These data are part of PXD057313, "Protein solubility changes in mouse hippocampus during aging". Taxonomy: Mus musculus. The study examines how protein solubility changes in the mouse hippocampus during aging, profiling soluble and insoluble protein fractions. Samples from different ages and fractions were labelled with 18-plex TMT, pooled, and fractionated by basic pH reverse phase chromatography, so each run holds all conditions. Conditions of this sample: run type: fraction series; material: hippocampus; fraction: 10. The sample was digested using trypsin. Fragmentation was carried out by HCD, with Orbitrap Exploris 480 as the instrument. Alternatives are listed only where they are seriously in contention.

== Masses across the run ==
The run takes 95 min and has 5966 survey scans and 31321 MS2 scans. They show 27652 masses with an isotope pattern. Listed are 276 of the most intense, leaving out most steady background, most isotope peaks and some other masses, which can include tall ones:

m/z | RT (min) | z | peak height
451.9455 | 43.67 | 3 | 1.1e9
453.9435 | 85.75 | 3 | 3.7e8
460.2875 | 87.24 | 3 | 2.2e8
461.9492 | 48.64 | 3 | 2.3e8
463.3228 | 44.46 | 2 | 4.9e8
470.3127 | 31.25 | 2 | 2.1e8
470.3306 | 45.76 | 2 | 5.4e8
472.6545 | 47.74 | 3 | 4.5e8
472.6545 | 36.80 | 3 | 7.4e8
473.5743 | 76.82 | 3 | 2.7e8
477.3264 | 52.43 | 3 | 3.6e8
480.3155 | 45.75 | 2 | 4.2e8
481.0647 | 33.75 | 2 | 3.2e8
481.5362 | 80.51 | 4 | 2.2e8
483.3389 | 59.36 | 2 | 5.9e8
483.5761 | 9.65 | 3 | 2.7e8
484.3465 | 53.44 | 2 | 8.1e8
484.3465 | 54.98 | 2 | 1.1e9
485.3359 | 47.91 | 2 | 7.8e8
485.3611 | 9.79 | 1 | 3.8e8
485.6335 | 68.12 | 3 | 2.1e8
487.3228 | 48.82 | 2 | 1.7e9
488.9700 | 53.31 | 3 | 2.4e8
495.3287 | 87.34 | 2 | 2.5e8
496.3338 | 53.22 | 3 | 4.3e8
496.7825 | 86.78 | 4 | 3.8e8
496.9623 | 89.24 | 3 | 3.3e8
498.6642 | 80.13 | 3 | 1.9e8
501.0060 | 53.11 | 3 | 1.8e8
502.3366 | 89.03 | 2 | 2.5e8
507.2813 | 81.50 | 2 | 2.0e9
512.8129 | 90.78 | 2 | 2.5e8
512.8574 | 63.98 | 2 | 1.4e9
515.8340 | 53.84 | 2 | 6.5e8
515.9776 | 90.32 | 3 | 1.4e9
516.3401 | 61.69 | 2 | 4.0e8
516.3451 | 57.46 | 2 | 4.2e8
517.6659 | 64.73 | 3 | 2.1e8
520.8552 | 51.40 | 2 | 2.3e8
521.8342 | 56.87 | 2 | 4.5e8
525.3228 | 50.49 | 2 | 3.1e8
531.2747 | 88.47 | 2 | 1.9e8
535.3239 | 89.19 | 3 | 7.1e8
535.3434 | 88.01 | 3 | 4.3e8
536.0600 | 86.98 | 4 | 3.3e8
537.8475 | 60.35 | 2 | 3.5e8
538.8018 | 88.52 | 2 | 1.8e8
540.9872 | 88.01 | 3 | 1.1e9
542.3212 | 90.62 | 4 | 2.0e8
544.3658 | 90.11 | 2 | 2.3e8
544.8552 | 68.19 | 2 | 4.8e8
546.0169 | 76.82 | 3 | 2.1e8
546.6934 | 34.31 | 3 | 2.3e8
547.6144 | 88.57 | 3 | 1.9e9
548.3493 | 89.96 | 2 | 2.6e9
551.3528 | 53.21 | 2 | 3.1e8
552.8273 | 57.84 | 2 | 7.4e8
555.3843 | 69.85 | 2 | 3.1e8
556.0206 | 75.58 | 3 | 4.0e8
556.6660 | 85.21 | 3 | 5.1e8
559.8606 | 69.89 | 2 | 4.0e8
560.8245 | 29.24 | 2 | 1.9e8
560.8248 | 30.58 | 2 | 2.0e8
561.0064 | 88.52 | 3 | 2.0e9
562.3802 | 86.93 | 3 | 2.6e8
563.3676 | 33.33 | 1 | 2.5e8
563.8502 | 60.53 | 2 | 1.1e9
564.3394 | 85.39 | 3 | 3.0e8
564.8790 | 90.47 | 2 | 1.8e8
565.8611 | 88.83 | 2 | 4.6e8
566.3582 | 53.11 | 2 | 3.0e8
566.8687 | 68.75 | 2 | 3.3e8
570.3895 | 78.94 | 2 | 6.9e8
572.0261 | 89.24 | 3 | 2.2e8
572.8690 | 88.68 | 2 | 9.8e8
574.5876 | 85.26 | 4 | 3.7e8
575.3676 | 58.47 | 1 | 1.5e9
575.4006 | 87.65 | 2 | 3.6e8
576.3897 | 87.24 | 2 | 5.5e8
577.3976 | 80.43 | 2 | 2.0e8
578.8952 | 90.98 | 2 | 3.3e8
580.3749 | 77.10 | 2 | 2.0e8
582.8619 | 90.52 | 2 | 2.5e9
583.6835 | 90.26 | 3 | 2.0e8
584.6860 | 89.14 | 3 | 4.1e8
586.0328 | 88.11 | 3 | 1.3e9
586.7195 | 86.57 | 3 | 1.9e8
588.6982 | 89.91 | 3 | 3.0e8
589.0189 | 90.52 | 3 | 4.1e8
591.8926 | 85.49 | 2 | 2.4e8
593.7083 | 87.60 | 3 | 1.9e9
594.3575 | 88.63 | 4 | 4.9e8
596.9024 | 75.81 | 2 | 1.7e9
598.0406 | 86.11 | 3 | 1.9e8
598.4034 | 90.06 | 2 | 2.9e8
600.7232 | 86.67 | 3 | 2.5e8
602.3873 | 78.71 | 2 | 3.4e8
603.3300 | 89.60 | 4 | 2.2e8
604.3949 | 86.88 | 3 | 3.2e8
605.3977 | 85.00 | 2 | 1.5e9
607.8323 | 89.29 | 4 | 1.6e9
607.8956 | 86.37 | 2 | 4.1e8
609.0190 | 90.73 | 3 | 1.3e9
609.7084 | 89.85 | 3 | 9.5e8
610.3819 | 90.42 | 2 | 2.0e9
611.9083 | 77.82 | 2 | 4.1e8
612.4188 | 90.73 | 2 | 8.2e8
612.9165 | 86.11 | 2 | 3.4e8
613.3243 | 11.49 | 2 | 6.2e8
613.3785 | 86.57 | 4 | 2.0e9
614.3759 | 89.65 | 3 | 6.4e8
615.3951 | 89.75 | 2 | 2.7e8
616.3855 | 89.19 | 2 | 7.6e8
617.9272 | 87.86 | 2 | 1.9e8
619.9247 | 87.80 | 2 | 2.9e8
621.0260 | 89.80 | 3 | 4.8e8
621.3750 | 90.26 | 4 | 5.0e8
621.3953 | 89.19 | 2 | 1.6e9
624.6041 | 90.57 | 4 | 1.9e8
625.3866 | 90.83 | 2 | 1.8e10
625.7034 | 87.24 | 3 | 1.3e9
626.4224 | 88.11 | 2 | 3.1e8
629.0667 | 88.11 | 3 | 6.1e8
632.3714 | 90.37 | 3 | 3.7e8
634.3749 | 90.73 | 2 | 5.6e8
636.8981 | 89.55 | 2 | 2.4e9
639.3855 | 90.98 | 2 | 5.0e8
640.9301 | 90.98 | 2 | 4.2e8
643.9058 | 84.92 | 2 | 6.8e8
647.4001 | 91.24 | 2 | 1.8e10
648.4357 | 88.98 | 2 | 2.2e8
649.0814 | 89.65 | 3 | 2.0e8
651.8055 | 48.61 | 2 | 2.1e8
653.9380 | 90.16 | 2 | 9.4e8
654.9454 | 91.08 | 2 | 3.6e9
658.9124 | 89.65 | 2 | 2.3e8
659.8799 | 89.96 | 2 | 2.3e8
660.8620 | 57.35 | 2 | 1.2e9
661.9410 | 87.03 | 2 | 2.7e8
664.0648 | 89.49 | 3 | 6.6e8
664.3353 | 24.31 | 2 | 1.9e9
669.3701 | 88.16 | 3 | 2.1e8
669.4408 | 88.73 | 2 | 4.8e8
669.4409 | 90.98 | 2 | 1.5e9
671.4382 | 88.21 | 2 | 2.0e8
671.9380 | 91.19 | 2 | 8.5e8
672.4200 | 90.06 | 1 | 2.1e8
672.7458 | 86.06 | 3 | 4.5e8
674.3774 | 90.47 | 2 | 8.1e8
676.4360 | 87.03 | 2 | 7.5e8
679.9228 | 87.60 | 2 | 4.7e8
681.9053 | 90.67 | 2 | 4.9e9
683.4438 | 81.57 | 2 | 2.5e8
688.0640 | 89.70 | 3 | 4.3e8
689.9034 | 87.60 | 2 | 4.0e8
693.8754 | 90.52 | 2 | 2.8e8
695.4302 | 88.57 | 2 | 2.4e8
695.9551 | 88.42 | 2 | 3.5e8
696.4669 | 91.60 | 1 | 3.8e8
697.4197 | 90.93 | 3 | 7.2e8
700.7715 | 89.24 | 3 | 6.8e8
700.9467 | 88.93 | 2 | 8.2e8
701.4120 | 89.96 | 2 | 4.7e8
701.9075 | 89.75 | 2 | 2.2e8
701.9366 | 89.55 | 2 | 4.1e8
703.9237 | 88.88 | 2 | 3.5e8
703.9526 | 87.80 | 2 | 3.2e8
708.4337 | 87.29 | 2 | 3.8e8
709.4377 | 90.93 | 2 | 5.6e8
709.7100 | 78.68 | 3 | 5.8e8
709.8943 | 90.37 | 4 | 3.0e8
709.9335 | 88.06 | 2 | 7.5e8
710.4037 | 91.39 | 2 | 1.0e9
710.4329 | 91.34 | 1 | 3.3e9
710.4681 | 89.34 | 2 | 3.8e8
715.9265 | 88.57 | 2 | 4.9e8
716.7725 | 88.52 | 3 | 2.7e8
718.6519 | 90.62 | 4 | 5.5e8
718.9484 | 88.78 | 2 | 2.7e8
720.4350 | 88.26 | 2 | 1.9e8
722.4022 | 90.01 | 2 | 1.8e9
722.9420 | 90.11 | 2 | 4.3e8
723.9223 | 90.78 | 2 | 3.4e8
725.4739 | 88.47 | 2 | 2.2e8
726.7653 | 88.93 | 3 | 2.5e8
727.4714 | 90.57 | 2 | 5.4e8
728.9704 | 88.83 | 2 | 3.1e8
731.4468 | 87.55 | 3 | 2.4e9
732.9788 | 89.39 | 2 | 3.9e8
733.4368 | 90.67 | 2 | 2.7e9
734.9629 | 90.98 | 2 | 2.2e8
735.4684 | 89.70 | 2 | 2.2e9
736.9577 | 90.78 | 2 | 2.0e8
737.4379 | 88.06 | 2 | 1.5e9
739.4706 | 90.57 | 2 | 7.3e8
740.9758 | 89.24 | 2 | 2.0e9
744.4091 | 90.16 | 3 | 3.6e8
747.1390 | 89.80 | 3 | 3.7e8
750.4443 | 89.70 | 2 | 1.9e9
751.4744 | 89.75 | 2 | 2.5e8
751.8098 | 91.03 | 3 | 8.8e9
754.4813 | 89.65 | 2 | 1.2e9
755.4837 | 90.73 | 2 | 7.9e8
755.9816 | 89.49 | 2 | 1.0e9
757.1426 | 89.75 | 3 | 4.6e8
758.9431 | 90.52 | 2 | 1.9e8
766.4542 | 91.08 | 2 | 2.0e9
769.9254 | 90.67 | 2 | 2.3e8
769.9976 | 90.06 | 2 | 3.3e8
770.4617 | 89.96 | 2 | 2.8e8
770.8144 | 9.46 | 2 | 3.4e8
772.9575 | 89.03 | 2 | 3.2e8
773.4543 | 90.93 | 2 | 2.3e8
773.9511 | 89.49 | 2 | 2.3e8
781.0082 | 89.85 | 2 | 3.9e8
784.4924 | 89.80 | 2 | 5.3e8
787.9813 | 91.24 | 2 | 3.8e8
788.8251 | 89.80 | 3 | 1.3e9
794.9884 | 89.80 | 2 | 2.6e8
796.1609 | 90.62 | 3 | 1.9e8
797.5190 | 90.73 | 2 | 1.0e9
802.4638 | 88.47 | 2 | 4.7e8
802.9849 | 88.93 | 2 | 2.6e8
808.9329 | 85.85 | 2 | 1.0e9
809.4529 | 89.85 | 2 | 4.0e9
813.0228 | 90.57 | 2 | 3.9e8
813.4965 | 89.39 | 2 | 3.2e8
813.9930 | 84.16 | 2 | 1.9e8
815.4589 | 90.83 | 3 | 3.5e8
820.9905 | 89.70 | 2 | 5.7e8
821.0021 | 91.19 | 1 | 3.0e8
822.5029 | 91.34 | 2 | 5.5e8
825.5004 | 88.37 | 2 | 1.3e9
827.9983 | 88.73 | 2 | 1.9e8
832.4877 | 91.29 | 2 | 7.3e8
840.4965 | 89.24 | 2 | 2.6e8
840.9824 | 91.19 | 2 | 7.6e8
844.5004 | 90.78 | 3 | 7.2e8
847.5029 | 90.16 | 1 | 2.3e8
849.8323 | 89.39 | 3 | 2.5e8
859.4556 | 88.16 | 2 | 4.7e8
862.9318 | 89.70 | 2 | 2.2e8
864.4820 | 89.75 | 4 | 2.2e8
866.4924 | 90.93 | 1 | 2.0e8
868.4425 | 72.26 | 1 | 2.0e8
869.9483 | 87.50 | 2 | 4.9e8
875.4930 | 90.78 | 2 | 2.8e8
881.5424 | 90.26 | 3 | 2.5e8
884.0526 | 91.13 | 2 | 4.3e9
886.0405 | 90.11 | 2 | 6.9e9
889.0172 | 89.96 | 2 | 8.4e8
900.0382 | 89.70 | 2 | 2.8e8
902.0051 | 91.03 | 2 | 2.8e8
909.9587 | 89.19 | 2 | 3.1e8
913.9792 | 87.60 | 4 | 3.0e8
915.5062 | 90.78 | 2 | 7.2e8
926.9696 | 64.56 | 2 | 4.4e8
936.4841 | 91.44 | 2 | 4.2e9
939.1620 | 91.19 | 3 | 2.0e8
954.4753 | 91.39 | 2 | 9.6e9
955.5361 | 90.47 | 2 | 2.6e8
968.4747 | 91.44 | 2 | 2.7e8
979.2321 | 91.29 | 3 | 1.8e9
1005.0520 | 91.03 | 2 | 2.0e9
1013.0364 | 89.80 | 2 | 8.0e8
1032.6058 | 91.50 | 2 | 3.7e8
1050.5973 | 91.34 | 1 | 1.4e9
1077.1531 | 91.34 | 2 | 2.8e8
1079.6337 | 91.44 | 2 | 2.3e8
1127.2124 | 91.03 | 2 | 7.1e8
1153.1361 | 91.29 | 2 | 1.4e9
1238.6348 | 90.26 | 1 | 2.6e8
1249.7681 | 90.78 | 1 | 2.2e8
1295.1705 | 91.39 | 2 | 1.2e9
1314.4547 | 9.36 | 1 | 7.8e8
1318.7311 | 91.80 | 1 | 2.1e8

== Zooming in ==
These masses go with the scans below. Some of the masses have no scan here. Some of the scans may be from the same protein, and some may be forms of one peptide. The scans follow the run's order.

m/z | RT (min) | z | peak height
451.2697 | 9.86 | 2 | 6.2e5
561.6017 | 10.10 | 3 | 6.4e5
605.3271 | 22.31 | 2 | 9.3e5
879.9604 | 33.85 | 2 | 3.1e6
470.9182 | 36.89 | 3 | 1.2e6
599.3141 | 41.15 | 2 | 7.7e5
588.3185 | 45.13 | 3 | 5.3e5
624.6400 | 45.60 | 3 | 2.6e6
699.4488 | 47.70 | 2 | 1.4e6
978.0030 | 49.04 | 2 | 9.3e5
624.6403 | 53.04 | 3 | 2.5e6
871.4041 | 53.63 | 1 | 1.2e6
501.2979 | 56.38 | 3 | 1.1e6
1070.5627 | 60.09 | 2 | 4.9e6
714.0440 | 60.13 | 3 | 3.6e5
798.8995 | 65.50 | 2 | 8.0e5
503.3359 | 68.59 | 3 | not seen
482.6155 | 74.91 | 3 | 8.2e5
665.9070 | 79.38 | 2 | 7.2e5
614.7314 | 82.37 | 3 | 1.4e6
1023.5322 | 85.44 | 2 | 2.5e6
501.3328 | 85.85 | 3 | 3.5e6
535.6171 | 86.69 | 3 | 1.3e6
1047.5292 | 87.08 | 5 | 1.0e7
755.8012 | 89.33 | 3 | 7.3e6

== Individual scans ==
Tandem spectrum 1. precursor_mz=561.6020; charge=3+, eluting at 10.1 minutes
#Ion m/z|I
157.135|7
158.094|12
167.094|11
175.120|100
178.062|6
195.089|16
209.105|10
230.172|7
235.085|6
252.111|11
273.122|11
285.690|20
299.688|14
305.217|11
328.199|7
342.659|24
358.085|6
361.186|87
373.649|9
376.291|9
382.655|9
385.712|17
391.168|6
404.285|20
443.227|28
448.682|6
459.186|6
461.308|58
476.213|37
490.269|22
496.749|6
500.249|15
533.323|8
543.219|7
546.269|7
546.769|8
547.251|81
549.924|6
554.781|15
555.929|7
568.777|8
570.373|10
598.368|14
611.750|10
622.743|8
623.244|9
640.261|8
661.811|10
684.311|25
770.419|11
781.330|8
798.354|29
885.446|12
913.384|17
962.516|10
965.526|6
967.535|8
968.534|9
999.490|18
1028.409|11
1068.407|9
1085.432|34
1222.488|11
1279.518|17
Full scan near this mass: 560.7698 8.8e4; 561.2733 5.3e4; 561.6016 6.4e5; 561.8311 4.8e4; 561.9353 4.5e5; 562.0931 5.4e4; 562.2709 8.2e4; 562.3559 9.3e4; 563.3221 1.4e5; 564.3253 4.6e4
Peaks accounted for: 158.094 -> y1-17 | 167.094 -> internal-GH-28 | 175.120 -> y1 | 195.089 -> internal-GH | 209.105 -> internal-HA | 252.111 -> internal-NH | 273.122 -> y2-17 | 299.688 -> b3(2+) | 305.217 -> tag ion | 328.199 -> b4(2+) | 342.659 -> y6(2+) | 361.186 -> y3 | 376.291 -> a1 | 385.712 -> b5(2+) | 391.168 -> y7-17(2+) | 404.285 -> b1 | 443.227 -> b6(2+) | 448.682 -> y8-17(2+) | 459.186 -> y4-17 | 461.308 -> b2 | 476.213 -> y4 | 500.249 -> b7(2+) | 543.219 -> y10(2+) | 547.251 -> y5 | 555.929 -> parent-17(3+) | 568.777 -> b8(2+) | 570.373 -> a3 | 598.368 -> b3 | 611.750 -> y11(2+) | 640.261 -> y12(2+) | 661.811 -> b10(2+) | 684.311 -> y6 | 770.419 -> b5 | 781.330 -> y7-17 | 798.354 -> y7 | 885.446 -> b6 | 913.384 -> y8 | 999.490 -> b7 | 1028.409 -> y9 | 1068.407 -> y10-17 | 1085.432 -> y10 | 1222.488 -> y11 | 1279.518 -> y12
Likeliest peptide: [TMTpro]-VGHGDDNHADADR
Confidence: high
From: Phosphatidylinositol-3-phosphate phosphatase MTMR1 (Mtmr1, Q9Z2C4)

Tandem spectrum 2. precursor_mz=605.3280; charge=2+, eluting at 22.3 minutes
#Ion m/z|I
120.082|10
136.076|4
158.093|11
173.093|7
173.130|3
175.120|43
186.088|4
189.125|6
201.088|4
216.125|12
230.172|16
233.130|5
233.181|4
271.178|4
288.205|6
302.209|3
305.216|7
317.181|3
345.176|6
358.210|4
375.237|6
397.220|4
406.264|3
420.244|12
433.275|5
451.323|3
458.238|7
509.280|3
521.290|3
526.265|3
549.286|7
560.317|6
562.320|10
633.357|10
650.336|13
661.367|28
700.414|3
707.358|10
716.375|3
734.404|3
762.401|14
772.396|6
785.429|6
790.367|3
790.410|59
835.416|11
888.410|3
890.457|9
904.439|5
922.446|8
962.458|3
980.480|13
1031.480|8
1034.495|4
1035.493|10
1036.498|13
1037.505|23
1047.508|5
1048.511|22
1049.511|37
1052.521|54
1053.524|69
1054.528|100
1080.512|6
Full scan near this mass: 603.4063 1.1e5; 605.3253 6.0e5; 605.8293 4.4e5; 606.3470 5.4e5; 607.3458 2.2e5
Peaks accounted for: 158.093 -> y1-17 | 175.120 -> y1 | 271.178 -> y2-17 | 288.205 -> y2 | 305.216 -> tag ion | 358.210 -> y3-17 | 375.237 -> y3 | 420.244 -> b1 | 521.290 -> a2 | 549.286 -> b2 | 560.317 -> y5 | 650.336 -> b3 | 661.367 -> y6 | 707.358 -> b4 | 772.396 -> y7-18 | 790.410 -> y7 | 835.416 -> b5 | 904.439 -> b6-18 | 922.446 -> b6
Likeliest peptide: [TMTpro]-DETGQSLR
Confidence: high
From: tRNA (guanine(6)-N(2))-methyltransferase THUMP3 (Thumpd3, P97770)

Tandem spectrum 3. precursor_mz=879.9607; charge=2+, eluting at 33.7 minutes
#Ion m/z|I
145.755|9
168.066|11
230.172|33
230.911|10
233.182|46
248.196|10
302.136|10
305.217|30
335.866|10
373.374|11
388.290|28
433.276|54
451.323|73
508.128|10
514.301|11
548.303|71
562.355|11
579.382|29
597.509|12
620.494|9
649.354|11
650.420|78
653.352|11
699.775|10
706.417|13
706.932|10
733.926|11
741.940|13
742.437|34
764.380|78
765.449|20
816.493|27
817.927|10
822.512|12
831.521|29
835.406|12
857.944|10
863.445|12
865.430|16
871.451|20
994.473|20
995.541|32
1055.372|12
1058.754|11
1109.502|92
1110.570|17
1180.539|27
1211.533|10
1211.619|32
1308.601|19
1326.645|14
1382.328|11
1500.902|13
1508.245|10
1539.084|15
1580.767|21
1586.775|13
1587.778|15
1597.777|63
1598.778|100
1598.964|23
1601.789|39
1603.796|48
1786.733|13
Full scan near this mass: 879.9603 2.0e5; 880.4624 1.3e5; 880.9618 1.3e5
Peaks accounted for: 305.217 -> tag ion | 433.276 -> b1 | 451.323 -> y1 | 548.303 -> b2 | 562.355 -> y2-17 | 579.382 -> y2 | 649.354 -> b3 | 650.420 -> y3 | 764.380 -> b4 | 765.449 -> y4 | 865.430 -> b5 | 871.451 -> parent-17(2+) | 994.473 -> b6 | 995.541 -> y6 | 1109.502 -> b7 | 1110.570 -> y7 | 1180.539 -> b8 | 1211.619 -> y8 | 1308.601 -> b9 | 1326.645 -> y9
Likeliest peptide: [TMTpro]-QDTDTEDAQK[TMTpro]
Confidence: high
From: Neurabin-1 (Ppp1r9a, H3BJD6)

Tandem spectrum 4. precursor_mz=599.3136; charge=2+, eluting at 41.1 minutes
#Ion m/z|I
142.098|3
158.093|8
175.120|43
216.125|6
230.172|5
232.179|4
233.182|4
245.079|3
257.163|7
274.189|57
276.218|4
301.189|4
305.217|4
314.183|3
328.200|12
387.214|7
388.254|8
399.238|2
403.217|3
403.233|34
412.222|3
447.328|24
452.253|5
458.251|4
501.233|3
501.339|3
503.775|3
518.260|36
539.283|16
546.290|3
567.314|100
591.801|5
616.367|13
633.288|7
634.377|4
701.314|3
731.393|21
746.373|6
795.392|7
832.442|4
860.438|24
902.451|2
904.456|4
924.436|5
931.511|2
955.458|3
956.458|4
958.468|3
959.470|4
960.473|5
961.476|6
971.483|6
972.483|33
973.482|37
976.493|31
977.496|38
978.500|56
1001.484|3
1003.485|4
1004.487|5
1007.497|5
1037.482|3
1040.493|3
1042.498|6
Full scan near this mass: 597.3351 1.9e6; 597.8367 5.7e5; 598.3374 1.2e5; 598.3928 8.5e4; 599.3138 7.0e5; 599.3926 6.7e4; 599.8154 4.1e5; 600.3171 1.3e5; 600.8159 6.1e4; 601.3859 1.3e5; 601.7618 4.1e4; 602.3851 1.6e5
Peaks accounted for: 158.093 -> y1-17 | 175.120 -> y1 | 257.163 -> y2-17 | 274.189 -> y2 | 305.217 -> tag ion | 403.233 -> y3 | 452.253 -> b1 | 501.233 -> y4-17 | 501.339 -> b2-64 | 518.260 -> y4 | 567.314 -> parent-64(2+) | 616.367 -> b3-64 | 633.288 -> y5 | 731.393 -> b4-64 | 746.373 -> y6 | 795.392 -> b4 | 860.438 -> b5-64 | 924.436 -> b5
Likeliest peptide: [TMTpro]-M[Oxidation]IDDEVR
Confidence: high
From: Mitochondrial inner membrane m-AAA protease component AFG3L2 (Afg3l2, Q8JZQ2)

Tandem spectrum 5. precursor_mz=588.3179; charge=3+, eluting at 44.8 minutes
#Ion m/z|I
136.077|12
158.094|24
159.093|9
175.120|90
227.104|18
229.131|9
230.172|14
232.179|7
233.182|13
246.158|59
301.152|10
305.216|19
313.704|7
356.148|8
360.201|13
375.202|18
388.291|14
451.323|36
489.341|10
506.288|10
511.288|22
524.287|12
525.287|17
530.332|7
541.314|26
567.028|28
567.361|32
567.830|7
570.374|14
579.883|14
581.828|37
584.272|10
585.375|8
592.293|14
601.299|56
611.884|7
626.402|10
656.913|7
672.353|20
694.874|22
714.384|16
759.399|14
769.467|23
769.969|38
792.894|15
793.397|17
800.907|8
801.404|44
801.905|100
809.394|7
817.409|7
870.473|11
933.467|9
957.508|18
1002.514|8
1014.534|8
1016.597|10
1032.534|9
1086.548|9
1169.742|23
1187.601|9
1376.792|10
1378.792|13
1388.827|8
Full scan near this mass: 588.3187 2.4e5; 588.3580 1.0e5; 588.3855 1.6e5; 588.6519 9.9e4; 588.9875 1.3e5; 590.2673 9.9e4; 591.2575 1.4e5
Peaks accounted for: 158.094 -> y1-17 | 175.120 -> y1 | 229.131 -> y2-17 | 246.158 -> y2 | 301.152 -> y5(2+) | 305.216 -> tag ion | 356.148 -> internal-PEE | 375.202 -> y3 | 525.287 -> b7(2+) | 581.828 -> b8(2+) | 584.272 -> y5-17 | 601.299 -> y5 | 672.353 -> y12(2+) | 694.874 -> b10(2+) | 714.384 -> y6 | 759.399 -> b11(2+) | 870.473 -> y8 | 933.467 -> b6-17 | 957.508 -> y9 | 1032.534 -> b7-17 | 1086.548 -> y10 | 1187.601 -> y11
Likeliest peptide: [TMTpro]-DRTESGVLPEEAR
Confidence: high
From: ATP-dependent RNA helicase DDX24 (Ddx24, Q9ESV0)

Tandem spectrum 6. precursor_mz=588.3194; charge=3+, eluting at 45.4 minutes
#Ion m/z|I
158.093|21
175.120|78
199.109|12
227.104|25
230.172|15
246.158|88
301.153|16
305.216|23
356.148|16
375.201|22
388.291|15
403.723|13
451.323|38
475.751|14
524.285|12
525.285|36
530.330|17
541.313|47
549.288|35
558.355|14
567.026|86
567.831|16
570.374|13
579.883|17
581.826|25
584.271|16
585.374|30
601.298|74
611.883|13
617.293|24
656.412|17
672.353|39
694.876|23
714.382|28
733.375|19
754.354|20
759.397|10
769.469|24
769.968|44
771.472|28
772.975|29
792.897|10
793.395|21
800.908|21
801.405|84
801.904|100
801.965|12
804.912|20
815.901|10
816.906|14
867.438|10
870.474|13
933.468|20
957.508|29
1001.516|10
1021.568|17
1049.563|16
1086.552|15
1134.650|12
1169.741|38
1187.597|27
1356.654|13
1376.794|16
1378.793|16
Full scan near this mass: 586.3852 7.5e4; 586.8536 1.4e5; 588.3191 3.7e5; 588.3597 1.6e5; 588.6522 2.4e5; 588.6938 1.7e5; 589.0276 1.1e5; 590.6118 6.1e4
Same precursor as scan 5. Recurring here: scan 5's y5, y5(2+), y6, y8, y9, y10, y11 and y12(2+).
Peaks accounted for: 158.093 -> y1-17 | 175.120 -> y1 | 246.158 -> y2 | 301.153 -> y5(2+) | 305.216 -> tag ion | 356.148 -> internal-PEE | 375.201 -> y3 | 403.723 -> b4(2+) | 475.751 -> b6(2+) | 525.285 -> b7(2+) | 581.826 -> b8(2+) | 584.271 -> y5-17 | 601.298 -> y5 | 672.353 -> y12(2+) | 694.876 -> b10(2+) | 714.382 -> y6 | 759.397 -> b11(2+) | 870.474 -> y8 | 933.468 -> b6-17 | 957.508 -> y9 | 1021.568 -> a7 | 1049.563 -> b7 | 1086.552 -> y10 | 1187.597 -> y11
Likeliest peptide: [TMTpro]-DRTESGVLPEEAR
Confidence: high
From: ATP-dependent RNA helicase DDX24 (Ddx24, Q9ESV0)

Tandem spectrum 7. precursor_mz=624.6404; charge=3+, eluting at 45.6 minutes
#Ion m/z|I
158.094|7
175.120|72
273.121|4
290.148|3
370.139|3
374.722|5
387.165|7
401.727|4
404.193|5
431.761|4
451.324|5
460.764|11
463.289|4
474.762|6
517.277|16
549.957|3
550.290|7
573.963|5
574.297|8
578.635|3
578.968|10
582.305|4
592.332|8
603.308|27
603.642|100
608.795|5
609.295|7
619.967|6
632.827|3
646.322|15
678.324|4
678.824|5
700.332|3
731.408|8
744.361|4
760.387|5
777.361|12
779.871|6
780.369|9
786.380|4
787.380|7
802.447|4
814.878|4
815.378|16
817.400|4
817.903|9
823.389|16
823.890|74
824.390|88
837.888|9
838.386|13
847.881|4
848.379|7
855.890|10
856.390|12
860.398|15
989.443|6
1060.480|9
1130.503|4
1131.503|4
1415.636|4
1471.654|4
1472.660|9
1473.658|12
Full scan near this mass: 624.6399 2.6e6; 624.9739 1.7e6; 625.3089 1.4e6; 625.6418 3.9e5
Peaks accounted for: 158.094 -> y1-17 | 175.120 -> y1 | 273.121 -> y2-17 | 290.148 -> y2 | 374.722 -> b4(2+) | 387.165 -> y3-17 | 401.727 -> b5-17(2+) | 404.193 -> y3 | 463.289 -> b2 | 474.762 -> b6(2+) | 517.277 -> y4 | 592.332 -> b3 | 603.308 -> parent-64(3+) | 646.322 -> y5 | 678.324 -> b9(2+) | 678.824 -> b9(2+) 13C | 731.408 -> b4-17 | 777.361 -> y6 | 802.447 -> b5-17 | 860.398 -> y7-64 | 989.443 -> y8-64 | 1060.480 -> y9-64
Likeliest peptide: [TMTpro]-ASERAEM[Oxidation]MELNDR
Confidence: high
From: Glial fibrillary acidic protein (Gfap, P03995)

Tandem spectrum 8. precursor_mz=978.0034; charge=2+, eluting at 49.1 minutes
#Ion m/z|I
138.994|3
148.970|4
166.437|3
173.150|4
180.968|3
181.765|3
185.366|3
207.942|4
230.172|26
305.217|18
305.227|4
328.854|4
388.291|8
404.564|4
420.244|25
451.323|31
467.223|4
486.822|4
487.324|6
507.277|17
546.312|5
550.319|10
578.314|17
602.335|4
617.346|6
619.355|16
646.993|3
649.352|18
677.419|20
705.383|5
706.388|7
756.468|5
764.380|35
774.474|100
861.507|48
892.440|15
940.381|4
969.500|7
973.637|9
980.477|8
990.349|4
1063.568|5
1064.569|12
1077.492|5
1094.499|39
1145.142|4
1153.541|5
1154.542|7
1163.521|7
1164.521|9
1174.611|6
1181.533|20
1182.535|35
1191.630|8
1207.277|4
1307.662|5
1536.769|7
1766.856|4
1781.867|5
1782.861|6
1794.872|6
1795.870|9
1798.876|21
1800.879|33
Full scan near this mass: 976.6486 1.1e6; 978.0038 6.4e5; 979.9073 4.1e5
Peaks accounted for: 305.217 -> tag ion | 420.244 -> b1 | 451.323 -> y1 | 507.277 -> b2 | 550.319 -> a3 | 578.314 -> b3 | 649.352 -> b4 | 677.419 -> y3 | 756.468 -> y4-18 | 764.380 -> b5 | 774.474 -> y4 | 861.507 -> y5 | 892.440 -> b6 | 1063.568 -> y7 | 1094.499 -> b8 | 1153.541 -> a9 | 1154.542 -> a9 13C | 1163.521 -> b9-18 | 1164.521 -> b9-18 13C | 1181.533 -> b9 | 1191.630 -> y8
Likeliest peptide: [TMTpro]-DSAADQSDSPPEK[TMTpro]
Confidence: high
From: Opioid growth factor receptor-like protein 1 (Ogfrl1, Q8VE52)

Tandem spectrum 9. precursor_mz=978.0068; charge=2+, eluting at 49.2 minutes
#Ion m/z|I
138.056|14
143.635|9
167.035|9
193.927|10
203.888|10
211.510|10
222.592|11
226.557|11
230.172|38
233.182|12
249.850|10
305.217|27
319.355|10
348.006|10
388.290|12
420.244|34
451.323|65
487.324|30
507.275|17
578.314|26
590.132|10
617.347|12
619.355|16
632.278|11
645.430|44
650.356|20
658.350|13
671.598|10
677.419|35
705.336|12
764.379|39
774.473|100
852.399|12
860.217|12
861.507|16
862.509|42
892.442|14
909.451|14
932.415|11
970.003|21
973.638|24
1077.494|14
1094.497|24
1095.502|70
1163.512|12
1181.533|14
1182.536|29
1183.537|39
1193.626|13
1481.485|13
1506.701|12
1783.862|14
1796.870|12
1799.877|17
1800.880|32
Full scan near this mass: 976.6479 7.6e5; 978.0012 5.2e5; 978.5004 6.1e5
The same precursor as scan 8 and at about the same time. Shared peaks include scan 8's b5, b6, b8, b9, y1, y3, y4 and y5.
Peaks accounted for: 305.217 -> tag ion | 420.244 -> b1 | 451.323 -> y1 | 507.275 -> b2 | 578.314 -> b3 | 677.419 -> y3 | 764.379 -> b5 | 774.473 -> y4 | 861.507 -> y5 | 892.442 -> b6 | 1094.497 -> b8 | 1163.512 -> b9-18 | 1181.533 -> b9
Likeliest peptide: [TMTpro]-DSAADQSDSPPEK[TMTpro]
Confidence: high
From: Opioid growth factor receptor-like protein 1 (Ogfrl1, Q8VE52)

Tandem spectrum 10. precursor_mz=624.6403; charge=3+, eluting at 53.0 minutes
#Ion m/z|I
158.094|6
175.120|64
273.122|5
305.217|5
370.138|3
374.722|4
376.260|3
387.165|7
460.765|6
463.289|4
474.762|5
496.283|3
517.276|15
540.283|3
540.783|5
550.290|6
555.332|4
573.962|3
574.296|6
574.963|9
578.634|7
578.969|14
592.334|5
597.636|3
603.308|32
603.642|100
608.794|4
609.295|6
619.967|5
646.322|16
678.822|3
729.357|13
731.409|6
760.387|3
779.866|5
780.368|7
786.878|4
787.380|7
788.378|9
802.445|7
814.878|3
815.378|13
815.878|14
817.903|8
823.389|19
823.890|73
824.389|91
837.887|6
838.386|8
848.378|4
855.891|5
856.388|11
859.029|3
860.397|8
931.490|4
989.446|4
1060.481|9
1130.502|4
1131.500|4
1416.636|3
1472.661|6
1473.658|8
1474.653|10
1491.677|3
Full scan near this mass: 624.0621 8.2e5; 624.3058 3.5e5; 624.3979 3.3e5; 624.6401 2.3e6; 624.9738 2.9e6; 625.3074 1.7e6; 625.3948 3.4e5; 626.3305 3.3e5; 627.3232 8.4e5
Same precursor as scan 7, but 7 min later. A modification may sit on another residue here, which would move the fragments between the two sites. Shared peaks include scan 7's b2, b3, b4(2+), b6(2+), y1, y4 and y5.
Peaks accounted for: 158.094 -> y1-17 | 175.120 -> y1 | 273.122 -> y2-17 | 305.217 -> tag ion | 374.722 -> b4(2+) | 376.260 -> b1 | 387.165 -> y3-17 | 463.289 -> b2 | 474.762 -> b6(2+) | 517.276 -> y4 | 540.283 -> b7(2+) | 592.334 -> b3 | 603.308 -> parent-64(3+) | 646.322 -> y5 | 729.357 -> y6-64 | 731.409 -> b4-17 | 802.445 -> b5-17 | 860.397 -> y7-64 | 931.490 -> b6-17 | 989.446 -> y8-64 | 1060.481 -> y9-64
Likeliest peptide: [TMTpro]-ASERAEMM[Oxidation]ELNDR
Confidence: fairly high
Other contenders: [TMTpro]-ASERAEM[Oxidation]MELNDR (very low)
The doubt is over which residue is modified.
From: Glial fibrillary acidic protein (Gfap, P03995)

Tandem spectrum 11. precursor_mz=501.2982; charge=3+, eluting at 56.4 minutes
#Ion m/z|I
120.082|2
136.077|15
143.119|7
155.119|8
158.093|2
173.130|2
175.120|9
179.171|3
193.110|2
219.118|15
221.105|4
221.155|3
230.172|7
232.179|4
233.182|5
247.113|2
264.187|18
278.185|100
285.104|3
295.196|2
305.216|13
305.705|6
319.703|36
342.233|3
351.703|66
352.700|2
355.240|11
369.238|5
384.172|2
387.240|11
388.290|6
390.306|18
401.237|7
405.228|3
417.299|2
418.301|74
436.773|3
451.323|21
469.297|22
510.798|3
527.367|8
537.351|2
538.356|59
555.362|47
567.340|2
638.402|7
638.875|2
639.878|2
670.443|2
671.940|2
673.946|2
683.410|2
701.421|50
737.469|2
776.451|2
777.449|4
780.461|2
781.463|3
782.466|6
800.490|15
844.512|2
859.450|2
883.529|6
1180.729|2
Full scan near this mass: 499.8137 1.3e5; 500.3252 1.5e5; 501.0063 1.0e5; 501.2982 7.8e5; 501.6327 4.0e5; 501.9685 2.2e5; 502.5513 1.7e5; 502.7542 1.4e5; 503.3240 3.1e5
Peaks accounted for: 136.077 -> imm Y | 219.118 -> internal-M[Oxidation]V-28 | 247.113 -> internal-M[Oxidation]V | 278.185 -> b2(2+) | 285.104 -> internal-HM[Oxidation] | 305.216 -> tag ion | 351.703 -> b3(2+) | 384.172 -> internal-HM[Oxidation]V | 390.306 -> a1 | 401.237 -> b4(2+) | 418.301 -> b1 | 451.323 -> y1 | 527.367 -> a2 | 537.351 -> b2-18 | 538.356 -> y2 | 555.362 -> b2 | 638.402 -> b3-64 | 683.410 -> y3-18 | 701.421 -> y3 | 737.469 -> b4-64 | 800.490 -> y4 | 883.529 -> y5-64
Likeliest peptide: [TMTpro]-IHM[Oxidation]VYSK[TMTpro]
Confidence: high
From: U1 small nuclear ribonucleoprotein 70 kDa (Snrnp70, Q62376)

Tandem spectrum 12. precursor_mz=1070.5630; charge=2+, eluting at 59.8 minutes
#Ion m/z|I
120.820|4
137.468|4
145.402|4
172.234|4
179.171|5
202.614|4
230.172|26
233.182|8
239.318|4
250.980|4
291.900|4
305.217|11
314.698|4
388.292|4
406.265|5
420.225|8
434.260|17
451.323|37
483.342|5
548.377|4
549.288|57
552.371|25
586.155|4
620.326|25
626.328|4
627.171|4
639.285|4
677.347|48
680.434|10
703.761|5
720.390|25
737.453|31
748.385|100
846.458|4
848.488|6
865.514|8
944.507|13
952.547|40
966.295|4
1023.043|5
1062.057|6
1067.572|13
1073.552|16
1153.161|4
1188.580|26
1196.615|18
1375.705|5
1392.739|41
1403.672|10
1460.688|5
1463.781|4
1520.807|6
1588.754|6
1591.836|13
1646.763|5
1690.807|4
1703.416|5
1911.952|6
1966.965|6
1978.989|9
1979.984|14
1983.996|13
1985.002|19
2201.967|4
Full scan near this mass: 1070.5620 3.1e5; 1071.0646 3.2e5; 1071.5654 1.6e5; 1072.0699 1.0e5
Peaks accounted for: 305.217 -> tag ion | 406.265 -> a1 | 434.260 -> b1 | 451.323 -> y1 | 549.288 -> b2 | 552.371 -> y2 | 620.326 -> b3 | 677.347 -> b4 | 680.434 -> y3 | 720.390 -> a5 | 737.453 -> y4 | 748.385 -> b5 | 848.488 -> y5-17 | 865.514 -> y5 | 944.507 -> b7 | 952.547 -> y6 | 1062.057 -> parent-17(2+) | 1067.572 -> y7 | 1073.552 -> b8 | 1188.580 -> b9 | 1196.615 -> y8 | 1375.705 -> y10-17 | 1392.739 -> y10 | 1403.672 -> b11 | 1460.688 -> b12 | 1463.781 -> y11 | 1520.807 -> y12 | 1588.754 -> b13 | 1591.836 -> y13
Likeliest peptide: [TMTpro]-EDAGAPVEDSQGQTK[TMTpro]
Confidence: high
From: Secretogranin-1 (Chgb, P16014)

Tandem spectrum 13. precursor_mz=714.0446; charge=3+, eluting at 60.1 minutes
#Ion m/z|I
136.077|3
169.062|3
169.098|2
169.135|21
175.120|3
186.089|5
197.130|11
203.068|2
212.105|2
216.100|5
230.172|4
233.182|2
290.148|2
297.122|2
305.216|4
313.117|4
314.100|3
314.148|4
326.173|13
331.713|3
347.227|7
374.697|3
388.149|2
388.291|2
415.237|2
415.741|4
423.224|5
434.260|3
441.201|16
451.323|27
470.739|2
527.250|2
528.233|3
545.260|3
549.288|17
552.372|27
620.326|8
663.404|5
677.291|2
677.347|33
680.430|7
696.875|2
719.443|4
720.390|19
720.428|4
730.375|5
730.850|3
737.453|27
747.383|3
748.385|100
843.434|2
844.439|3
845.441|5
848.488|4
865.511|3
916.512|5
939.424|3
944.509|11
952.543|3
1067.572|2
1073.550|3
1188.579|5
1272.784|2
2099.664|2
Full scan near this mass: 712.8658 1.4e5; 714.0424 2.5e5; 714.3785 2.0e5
The same neutral mass as scan 12, at another charge and at about the same time. Shared peaks include scan 12's b9, y1, y2, y3, y4, y5, y6 and y7.
Peaks accounted for: 169.098 -> internal-AP | 169.135 -> internal-PV-28 | 186.089 -> internal-QG | 197.130 -> internal-PV | 203.068 -> internal-DS | 216.100 -> internal-SQ | 305.216 -> tag ion | 314.148 -> internal-QGQ | 326.173 -> internal-PVE | 331.713 -> y3-18(2+) | 388.149 -> internal-DSQG | 434.260 -> b1 | 441.201 -> internal-PVED | 451.323 -> y1 | 528.233 -> internal-PVEDS | 549.288 -> b2 | 552.372 -> y2 | 620.326 -> b3 | 663.404 -> y3-17 | 677.347 -> b4 | 680.430 -> y3 | 696.875 -> y10(2+) | 719.443 -> y4-18 | 720.390 -> a5 | 720.428 -> y4-17 | 730.375 -> b5-18 | 737.453 -> y4 | 748.385 -> b5 | 845.441 -> b6 | 848.488 -> y5-17 | 865.511 -> y5 | 916.512 -> a7 | 944.509 -> b7 | 952.543 -> y6 | 1067.572 -> y7 | 1073.550 -> b8 | 1188.579 -> b9
Likeliest peptide: [TMTpro]-EDAGAPVEDSQGQTK[TMTpro]
Confidence: high
From: Secretogranin-1 (Chgb, P16014)

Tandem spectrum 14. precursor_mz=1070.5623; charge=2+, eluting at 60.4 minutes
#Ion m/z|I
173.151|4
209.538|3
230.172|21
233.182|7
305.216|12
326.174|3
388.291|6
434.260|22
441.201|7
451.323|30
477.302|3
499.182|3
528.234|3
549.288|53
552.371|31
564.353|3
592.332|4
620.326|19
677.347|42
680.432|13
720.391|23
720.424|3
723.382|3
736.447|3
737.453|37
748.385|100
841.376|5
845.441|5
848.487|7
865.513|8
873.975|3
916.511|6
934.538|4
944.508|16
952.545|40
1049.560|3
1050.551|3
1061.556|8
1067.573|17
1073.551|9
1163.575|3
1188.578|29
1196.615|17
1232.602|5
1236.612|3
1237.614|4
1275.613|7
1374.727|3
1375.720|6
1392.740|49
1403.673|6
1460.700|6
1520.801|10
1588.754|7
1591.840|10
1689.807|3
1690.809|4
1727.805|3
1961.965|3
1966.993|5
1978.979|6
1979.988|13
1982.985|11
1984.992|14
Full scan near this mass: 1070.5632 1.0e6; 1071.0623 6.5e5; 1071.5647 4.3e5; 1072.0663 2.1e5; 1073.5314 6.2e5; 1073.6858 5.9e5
Same precursor as scan 12. Recurring here: scan 12's y4, y5, y6, y7, y8, y10, y12 and y13.
Peaks accounted for: 305.216 -> tag ion | 326.174 -> internal-PVE | 434.260 -> b1 | 441.201 -> internal-PVED | 451.323 -> y1 | 528.234 -> internal-PVEDS | 549.288 -> b2 | 552.371 -> y2 | 592.332 -> a3 | 620.326 -> b3 | 677.347 -> b4 | 680.432 -> y3 | 720.391 -> a5 | 720.424 -> y4-17 | 723.382 -> y11-18(2+) | 737.453 -> y4 | 748.385 -> b5 | 845.441 -> b6 | 848.487 -> y5-17 | 865.513 -> y5 | 916.511 -> a7 | 934.538 -> y6-18 | 944.508 -> b7 | 952.545 -> y6 | 1049.560 -> y7-18 | 1050.551 -> y7-17 | 1061.556 -> parent-18(2+) | 1067.573 -> y7 | 1073.551 -> b8 | 1188.578 -> b9 | 1196.615 -> y8 | 1275.613 -> b10 | 1374.727 -> y10-18 | 1375.720 -> y10-17 | 1392.740 -> y10 | 1403.673 -> b11 | 1460.700 -> b12 | 1520.801 -> y12 | 1588.754 -> b13 | 1591.840 -> y13 | 1689.807 -> b14 | 1690.809 -> b14 13C
Likeliest peptide: [TMTpro]-EDAGAPVEDSQGQTK[TMTpro]
Confidence: high
From: Secretogranin-1 (Chgb, P16014)

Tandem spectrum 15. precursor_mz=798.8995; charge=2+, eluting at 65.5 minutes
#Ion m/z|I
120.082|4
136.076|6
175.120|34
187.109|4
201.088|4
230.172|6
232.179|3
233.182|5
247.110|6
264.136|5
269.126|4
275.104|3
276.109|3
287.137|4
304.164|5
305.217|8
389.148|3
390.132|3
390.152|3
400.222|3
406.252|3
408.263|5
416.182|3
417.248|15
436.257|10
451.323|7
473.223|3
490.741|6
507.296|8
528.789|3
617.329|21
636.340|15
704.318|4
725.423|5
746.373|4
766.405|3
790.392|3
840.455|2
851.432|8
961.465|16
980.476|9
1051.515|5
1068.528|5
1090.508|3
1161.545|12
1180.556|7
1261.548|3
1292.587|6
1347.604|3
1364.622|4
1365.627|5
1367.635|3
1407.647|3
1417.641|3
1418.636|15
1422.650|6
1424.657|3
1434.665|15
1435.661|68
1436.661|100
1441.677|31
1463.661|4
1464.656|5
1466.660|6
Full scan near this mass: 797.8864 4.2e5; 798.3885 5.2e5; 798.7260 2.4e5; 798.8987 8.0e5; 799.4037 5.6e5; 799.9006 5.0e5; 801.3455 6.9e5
Peaks accounted for: 175.120 -> y1 | 287.137 -> y2-17 | 304.164 -> y2 | 305.217 -> tag ion | 400.222 -> y3-17 | 408.263 -> a1 | 416.182 -> internal-AESQ | 417.248 -> y3 | 436.257 -> b1 | 507.296 -> b2 | 617.329 -> y5 | 636.340 -> b3 | 746.373 -> y6 | 790.392 -> parent-17(2+) | 851.432 -> b5 | 961.465 -> y8 | 980.476 -> b6 | 1051.515 -> b7 | 1090.508 -> y9 | 1161.545 -> y10 | 1180.556 -> b8
Likeliest peptide: [TMTpro]-MAESQEAELER
Confidence: high
From: A-kinase anchor protein 9 (Akap9, Q70FJ1)

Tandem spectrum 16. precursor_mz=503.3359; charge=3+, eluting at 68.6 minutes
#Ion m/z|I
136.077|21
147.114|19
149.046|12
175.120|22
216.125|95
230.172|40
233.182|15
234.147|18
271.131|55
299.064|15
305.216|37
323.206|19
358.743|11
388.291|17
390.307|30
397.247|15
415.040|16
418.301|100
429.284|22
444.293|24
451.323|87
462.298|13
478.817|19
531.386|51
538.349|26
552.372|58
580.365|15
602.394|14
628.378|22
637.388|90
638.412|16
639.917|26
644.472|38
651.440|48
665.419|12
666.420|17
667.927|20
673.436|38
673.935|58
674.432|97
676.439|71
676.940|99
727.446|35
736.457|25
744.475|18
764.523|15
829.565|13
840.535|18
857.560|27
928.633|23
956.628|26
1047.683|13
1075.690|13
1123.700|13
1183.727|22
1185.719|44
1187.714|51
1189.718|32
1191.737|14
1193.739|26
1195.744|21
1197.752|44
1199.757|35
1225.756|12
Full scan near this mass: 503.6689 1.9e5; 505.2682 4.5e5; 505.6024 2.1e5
Peaks accounted for: 305.216 -> tag ion | 323.206 -> b3(2+) | 397.247 -> internal-PSVL | 429.284 -> b5(2+) | 451.323 -> y1 | 478.817 -> b6(2+) | 552.372 -> y2 | 628.378 -> b3-17 | 651.440 -> y3 | 727.446 -> b4-17 | 744.475 -> b4 | 764.523 -> y4 | 829.565 -> a5 | 840.535 -> b5-17 | 857.560 -> b5 | 928.633 -> a6 | 956.628 -> b6 | 1047.683 -> y7
Likeliest peptide: [TMTpro]-RPSVLVTK[TMTpro]
Confidence: high
From: RNA polymerase II-associated protein 1 (Rpap1, Q80TE0)

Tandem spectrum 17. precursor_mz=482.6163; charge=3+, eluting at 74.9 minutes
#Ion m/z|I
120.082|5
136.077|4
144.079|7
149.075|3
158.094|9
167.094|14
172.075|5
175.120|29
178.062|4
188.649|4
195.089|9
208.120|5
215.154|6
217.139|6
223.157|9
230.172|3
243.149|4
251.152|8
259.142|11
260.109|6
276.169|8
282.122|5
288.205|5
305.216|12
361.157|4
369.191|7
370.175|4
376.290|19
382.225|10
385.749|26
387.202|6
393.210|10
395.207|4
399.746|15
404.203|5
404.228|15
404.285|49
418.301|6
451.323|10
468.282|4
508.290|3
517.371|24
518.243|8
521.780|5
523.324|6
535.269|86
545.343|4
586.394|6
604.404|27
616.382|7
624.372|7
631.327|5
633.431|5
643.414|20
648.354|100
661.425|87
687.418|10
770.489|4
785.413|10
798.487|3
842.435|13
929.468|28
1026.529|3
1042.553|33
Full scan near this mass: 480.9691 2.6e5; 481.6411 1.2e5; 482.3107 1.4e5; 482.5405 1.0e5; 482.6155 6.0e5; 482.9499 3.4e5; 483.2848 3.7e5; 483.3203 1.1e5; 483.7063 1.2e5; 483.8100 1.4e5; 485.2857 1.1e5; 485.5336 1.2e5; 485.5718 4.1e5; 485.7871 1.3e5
Peaks accounted for: 158.094 -> y1-17 | 167.094 -> internal-GH-28 | 175.120 -> y1 | 195.089 -> internal-GH | 223.157 -> internal-HL-28 | 251.152 -> internal-HL | 259.142 -> y2-17 | 260.109 -> internal-MQ | 276.169 -> y2 | 282.122 -> internal-SGH | 305.216 -> tag ion | 361.157 -> internal-MQT | 376.290 -> a1 | 387.202 -> y3-17 | 393.210 -> y6(2+) | 395.207 -> internal-LSGH | 399.746 -> b5(2+) | 404.228 -> y3 | 404.285 -> b1 | 517.371 -> b2 | 518.243 -> y4-17 | 521.780 -> y9(2+) | 535.269 -> y4 | 586.394 -> b3-18 | 604.404 -> b3 | 631.327 -> y5-17 | 633.431 -> a4 | 643.414 -> b4-18 | 648.354 -> y5 | 661.425 -> b4 | 770.489 -> a5 | 785.413 -> y6 | 798.487 -> b5 | 842.435 -> y7 | 929.468 -> y8 | 1042.553 -> y9
Likeliest peptide: [TMTpro]-VLSGHLMQTR
Confidence: high
From: Zinc finger CCCH domain-containing protein 14 (Zc3h14, Q8BJ05)

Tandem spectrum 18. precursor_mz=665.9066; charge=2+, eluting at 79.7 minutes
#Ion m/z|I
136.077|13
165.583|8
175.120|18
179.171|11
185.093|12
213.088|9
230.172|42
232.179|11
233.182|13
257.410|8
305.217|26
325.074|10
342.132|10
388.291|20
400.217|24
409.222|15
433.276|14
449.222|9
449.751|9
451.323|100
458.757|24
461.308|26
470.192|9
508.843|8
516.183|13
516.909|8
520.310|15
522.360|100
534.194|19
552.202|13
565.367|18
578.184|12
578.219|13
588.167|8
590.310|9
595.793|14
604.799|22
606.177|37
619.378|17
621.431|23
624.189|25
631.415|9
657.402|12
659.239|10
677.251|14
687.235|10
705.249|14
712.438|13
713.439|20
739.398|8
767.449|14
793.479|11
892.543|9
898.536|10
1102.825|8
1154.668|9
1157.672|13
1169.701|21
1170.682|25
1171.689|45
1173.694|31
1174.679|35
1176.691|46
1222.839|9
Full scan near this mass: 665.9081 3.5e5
Peaks accounted for: 305.217 -> tag ion | 433.276 -> b1 | 451.323 -> y1 | 520.310 -> b2 | 565.367 -> y3 | 619.378 -> b3 | 712.438 -> y4 | 898.536 -> y6
Likeliest peptide: [TMTpro]-QSVFGGK[TMTpro]
Confidence: fairly high
From: Amyloid protein-binding protein 2 (Appbp2, Q9DAX9)

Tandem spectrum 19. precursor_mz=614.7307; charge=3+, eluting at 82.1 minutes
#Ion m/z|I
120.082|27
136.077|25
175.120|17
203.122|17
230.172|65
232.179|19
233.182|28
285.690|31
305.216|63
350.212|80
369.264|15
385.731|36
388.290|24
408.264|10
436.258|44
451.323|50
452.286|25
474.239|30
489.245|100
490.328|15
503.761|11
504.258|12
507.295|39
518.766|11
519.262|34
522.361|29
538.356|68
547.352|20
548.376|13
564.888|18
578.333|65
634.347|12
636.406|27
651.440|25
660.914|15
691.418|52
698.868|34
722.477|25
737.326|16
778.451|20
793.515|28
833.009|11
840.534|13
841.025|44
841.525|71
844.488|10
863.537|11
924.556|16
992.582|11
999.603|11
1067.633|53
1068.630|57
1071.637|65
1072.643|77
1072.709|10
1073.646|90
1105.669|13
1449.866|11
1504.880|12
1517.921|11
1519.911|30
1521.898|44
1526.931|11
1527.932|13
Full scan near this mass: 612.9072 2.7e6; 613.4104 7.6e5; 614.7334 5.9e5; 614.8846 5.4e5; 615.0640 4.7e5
Peaks accounted for: 305.216 -> tag ion | 369.264 -> b1(2+) | 451.323 -> y1 | 490.328 -> b3(2+) | 522.361 -> y2 | 547.352 -> b4(2+) | 636.406 -> y3 | 660.914 -> b6(2+) | 863.537 -> y5 | 992.582 -> y6 | 1105.669 -> y7
Likeliest peptide: [TMTpro]-K[TMTpro]IENLNAK[TMTpro]
Confidence: fairly high
From: A-kinase anchor protein 9 (Akap9, Q70FJ1)

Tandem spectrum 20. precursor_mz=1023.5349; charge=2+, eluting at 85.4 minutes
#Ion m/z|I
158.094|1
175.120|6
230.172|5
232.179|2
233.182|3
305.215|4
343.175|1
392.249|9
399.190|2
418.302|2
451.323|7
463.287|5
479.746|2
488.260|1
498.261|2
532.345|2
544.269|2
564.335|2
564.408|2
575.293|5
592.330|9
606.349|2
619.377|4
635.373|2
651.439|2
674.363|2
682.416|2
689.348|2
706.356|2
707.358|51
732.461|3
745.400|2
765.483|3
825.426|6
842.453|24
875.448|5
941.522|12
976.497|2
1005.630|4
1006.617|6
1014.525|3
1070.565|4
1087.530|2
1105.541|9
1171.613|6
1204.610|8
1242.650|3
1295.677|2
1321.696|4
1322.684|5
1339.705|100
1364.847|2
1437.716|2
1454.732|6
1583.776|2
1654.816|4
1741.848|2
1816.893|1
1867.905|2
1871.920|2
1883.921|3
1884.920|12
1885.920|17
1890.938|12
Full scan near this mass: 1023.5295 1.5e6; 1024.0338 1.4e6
Peaks accounted for: 158.094 -> y1-17 | 175.120 -> y1 | 305.215 -> tag ion | 343.175 -> y3-17 | 392.249 -> b1 | 399.190 -> internal-PATE | 463.287 -> b2 | 488.260 -> y4 | 498.261 -> internal-PATEV | 564.335 -> a3 | 575.293 -> y5 | 592.330 -> b3 | 674.363 -> y6 | 689.348 -> b4-18 | 707.358 -> b4 | 745.400 -> y7 | 825.426 -> y8-17 | 842.453 -> y8 | 875.448 -> b6 | 941.522 -> y9 | 976.497 -> b7 | 1014.525 -> parent-18(2+) | 1070.565 -> y10 | 1087.530 -> b8-18 | 1105.541 -> b8 | 1171.613 -> y11 | 1204.610 -> b9 | 1242.650 -> y12 | 1321.696 -> y13-18 | 1322.684 -> y13-17 | 1339.705 -> y13 | 1437.716 -> y14-17 | 1454.732 -> y14 | 1583.776 -> y15 | 1654.816 -> y16
Likeliest peptide: [TMTpro]-SAEDPATEVPAVSQNAR
Confidence: high
From: Adenomatous polyposis coli protein (Apc, Q61315)

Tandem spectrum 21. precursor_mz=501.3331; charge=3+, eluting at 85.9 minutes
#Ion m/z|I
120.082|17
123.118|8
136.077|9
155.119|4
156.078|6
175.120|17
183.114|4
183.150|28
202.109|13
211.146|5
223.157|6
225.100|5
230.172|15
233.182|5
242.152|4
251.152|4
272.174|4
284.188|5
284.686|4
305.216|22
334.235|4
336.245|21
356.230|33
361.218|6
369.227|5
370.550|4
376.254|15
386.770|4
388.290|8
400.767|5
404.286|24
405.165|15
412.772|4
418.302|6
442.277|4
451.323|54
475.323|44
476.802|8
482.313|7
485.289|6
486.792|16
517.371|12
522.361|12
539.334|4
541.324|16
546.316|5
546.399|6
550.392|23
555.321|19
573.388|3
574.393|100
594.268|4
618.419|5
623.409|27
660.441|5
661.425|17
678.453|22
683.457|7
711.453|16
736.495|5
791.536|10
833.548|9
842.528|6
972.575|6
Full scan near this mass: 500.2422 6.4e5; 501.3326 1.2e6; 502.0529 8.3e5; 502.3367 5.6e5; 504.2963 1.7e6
Peaks accounted for: 223.157 -> internal-HI-28 | 242.152 -> internal-IQ | 251.152 -> internal-HI | 305.216 -> tag ion | 356.230 -> b4(2+) | 376.254 -> b1 | 412.772 -> b5(2+) | 451.323 -> y1 | 475.323 -> b2 | 476.802 -> b6(2+) | 546.399 -> a3 | 550.392 -> y2 | 574.393 -> b3 | 660.441 -> y3-18 | 661.425 -> y3-17 | 678.453 -> y3 | 683.457 -> a4 | 711.453 -> b4 | 791.536 -> y4
Likeliest peptide: [TMTpro]-AVVHIQVK[TMTpro]
Confidence: high
From: Calsyntenin-2 (Clstn2, Q9ER65)

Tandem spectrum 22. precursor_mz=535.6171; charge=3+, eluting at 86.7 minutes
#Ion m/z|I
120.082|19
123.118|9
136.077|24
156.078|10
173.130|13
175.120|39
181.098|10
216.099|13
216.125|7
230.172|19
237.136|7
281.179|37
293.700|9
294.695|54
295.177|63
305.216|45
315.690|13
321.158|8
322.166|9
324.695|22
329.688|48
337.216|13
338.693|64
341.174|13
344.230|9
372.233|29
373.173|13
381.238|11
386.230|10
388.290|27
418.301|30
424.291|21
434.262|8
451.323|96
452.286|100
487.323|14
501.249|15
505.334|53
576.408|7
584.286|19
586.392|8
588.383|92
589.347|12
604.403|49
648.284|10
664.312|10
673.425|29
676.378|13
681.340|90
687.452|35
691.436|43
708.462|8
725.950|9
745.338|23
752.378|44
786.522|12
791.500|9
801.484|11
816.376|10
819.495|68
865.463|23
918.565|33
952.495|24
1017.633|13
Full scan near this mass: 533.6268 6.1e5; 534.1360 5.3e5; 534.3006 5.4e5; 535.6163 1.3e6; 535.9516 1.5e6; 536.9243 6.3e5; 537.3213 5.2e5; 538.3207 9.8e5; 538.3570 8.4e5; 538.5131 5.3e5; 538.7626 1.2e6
Peaks accounted for: 120.082 -> imm F | 136.077 -> imm Y | 175.120 -> y1 | 295.177 -> b2(2+) | 305.216 -> tag ion | 321.158 -> y2-17 | 329.688 -> b3-18(2+) | 338.693 -> b3(2+) | 341.174 -> y5-64(2+) | 373.173 -> y5(2+) | 386.230 -> b4-18(2+) | 424.291 -> a1 | 452.286 -> b1 | 501.249 -> y3 | 584.286 -> y4-64 | 589.347 -> b2 | 648.284 -> y4 | 676.378 -> b3 | 681.340 -> y5-64 | 745.338 -> y5 | 752.378 -> y6-64 | 816.376 -> y6 | 865.463 -> y7-64 | 952.495 -> y8-64
Likeliest peptide: [TMTpro]-FHSLAPM[Oxidation]YYR
Confidence: high
From: Ras-related protein Rab-31 (Rab31, Q921E2)

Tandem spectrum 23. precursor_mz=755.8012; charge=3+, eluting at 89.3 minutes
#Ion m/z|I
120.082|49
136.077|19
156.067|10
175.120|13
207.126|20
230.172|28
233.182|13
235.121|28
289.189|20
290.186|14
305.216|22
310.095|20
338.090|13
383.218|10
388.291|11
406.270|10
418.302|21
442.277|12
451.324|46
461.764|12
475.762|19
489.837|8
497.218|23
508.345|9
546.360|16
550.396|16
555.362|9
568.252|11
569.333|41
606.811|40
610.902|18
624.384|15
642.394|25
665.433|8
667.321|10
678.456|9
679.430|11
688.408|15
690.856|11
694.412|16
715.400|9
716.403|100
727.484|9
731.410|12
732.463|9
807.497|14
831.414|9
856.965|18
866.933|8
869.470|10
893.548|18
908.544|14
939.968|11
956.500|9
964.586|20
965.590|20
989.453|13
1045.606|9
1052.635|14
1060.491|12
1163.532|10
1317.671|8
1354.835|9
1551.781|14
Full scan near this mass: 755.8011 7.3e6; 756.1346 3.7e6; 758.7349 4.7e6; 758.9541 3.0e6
Peaks accounted for: 305.216 -> tag ion | 418.302 -> b1 | 451.324 -> y1 | 489.837 -> b3(2+) | 610.902 -> b5(2+) | 679.430 -> b6(2+) | 694.412 -> y3 | 807.497 -> y4 | 908.544 -> y5 | 1045.606 -> y6
Likeliest peptide: [TMTpro]-LK[TMTpro]QIEHTLNEK[TMTpro]
Confidence: fairly high
From: cAMP-dependent protein kinase catalytic subunit alpha (Prkaca, P05132) (or a close relative)

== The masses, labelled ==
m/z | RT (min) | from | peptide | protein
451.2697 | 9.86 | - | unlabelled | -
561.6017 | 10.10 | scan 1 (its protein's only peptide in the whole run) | [TMTpro]-VGHGDDNHADADR | Mtmr1 (rests on one peptide)
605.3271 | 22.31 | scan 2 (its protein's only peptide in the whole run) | [TMTpro]-DETGQSLR | Thumpd3 (rests on one peptide)
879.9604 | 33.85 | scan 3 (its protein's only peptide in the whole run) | [TMTpro]-QDTDTEDAQK[TMTpro] | Ppp1r9a (rests on one peptide)
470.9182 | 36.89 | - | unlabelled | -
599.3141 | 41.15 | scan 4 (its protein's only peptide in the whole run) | [TMTpro]-M[Oxidation]IDDEVR | Afg3l2 (rests on one peptide)
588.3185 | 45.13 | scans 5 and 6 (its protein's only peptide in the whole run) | [TMTpro]-DRTESGVLPEEAR | Ddx24 (rests on one peptide)
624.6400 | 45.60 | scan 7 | [TMTpro]-ASERAEM[Oxidation]MELNDR | Gfap
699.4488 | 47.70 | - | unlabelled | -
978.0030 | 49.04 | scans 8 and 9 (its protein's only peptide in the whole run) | [TMTpro]-DSAADQSDSPPEK[TMTpro] | Ogfrl1 (rests on one peptide)
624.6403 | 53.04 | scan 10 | [TMTpro]-ASERAEMM[Oxidation]ELNDR (site uncertain) | Gfap
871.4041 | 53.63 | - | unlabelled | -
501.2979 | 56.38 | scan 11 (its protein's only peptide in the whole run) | [TMTpro]-IHM[Oxidation]VYSK[TMTpro] | Snrnp70 (rests on one peptide)
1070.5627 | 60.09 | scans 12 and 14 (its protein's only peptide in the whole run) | [TMTpro]-EDAGAPVEDSQGQTK[TMTpro] | Chgb (rests on one peptide)
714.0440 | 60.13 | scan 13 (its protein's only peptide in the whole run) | [TMTpro]-EDAGAPVEDSQGQTK[TMTpro] | Chgb (rests on one peptide)
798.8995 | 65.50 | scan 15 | [TMTpro]-MAESQEAELER | Akap9
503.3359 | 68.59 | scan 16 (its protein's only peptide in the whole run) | [TMTpro]-RPSVLVTK[TMTpro] | Rpap1 (rests on one peptide)
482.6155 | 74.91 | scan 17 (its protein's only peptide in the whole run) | [TMTpro]-VLSGHLMQTR | Zc3h14 (rests on one peptide)
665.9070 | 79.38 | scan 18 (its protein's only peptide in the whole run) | [TMTpro]-QSVFGGK[TMTpro] | Appbp2 (rests on one peptide)
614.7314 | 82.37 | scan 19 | [TMTpro]-K[TMTpro]IENLNAK[TMTpro] | Akap9
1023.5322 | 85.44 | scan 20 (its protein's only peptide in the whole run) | [TMTpro]-SAEDPATEVPAVSQNAR | Apc (rests on one peptide)
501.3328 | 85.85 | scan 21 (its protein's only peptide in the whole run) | [TMTpro]-AVVHIQVK[TMTpro] | Clstn2 (rests on one peptide)
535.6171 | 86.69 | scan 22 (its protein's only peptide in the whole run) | [TMTpro]-FHSLAPM[Oxidation]YYR | Rab31 (rests on one peptide)
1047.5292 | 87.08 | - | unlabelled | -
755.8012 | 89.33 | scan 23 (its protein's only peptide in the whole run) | [TMTpro]-LK[TMTpro]QIEHTLNEK[TMTpro] | Prkaca (or a close relative) (rests on one peptide)

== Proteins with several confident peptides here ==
- Scans 15 and 19: 2 peptides of A-kinase anchor protein 9 (Akap9, Q70FJ1). These scans cover residues 294-301 and 593-603 of its 3797 residues.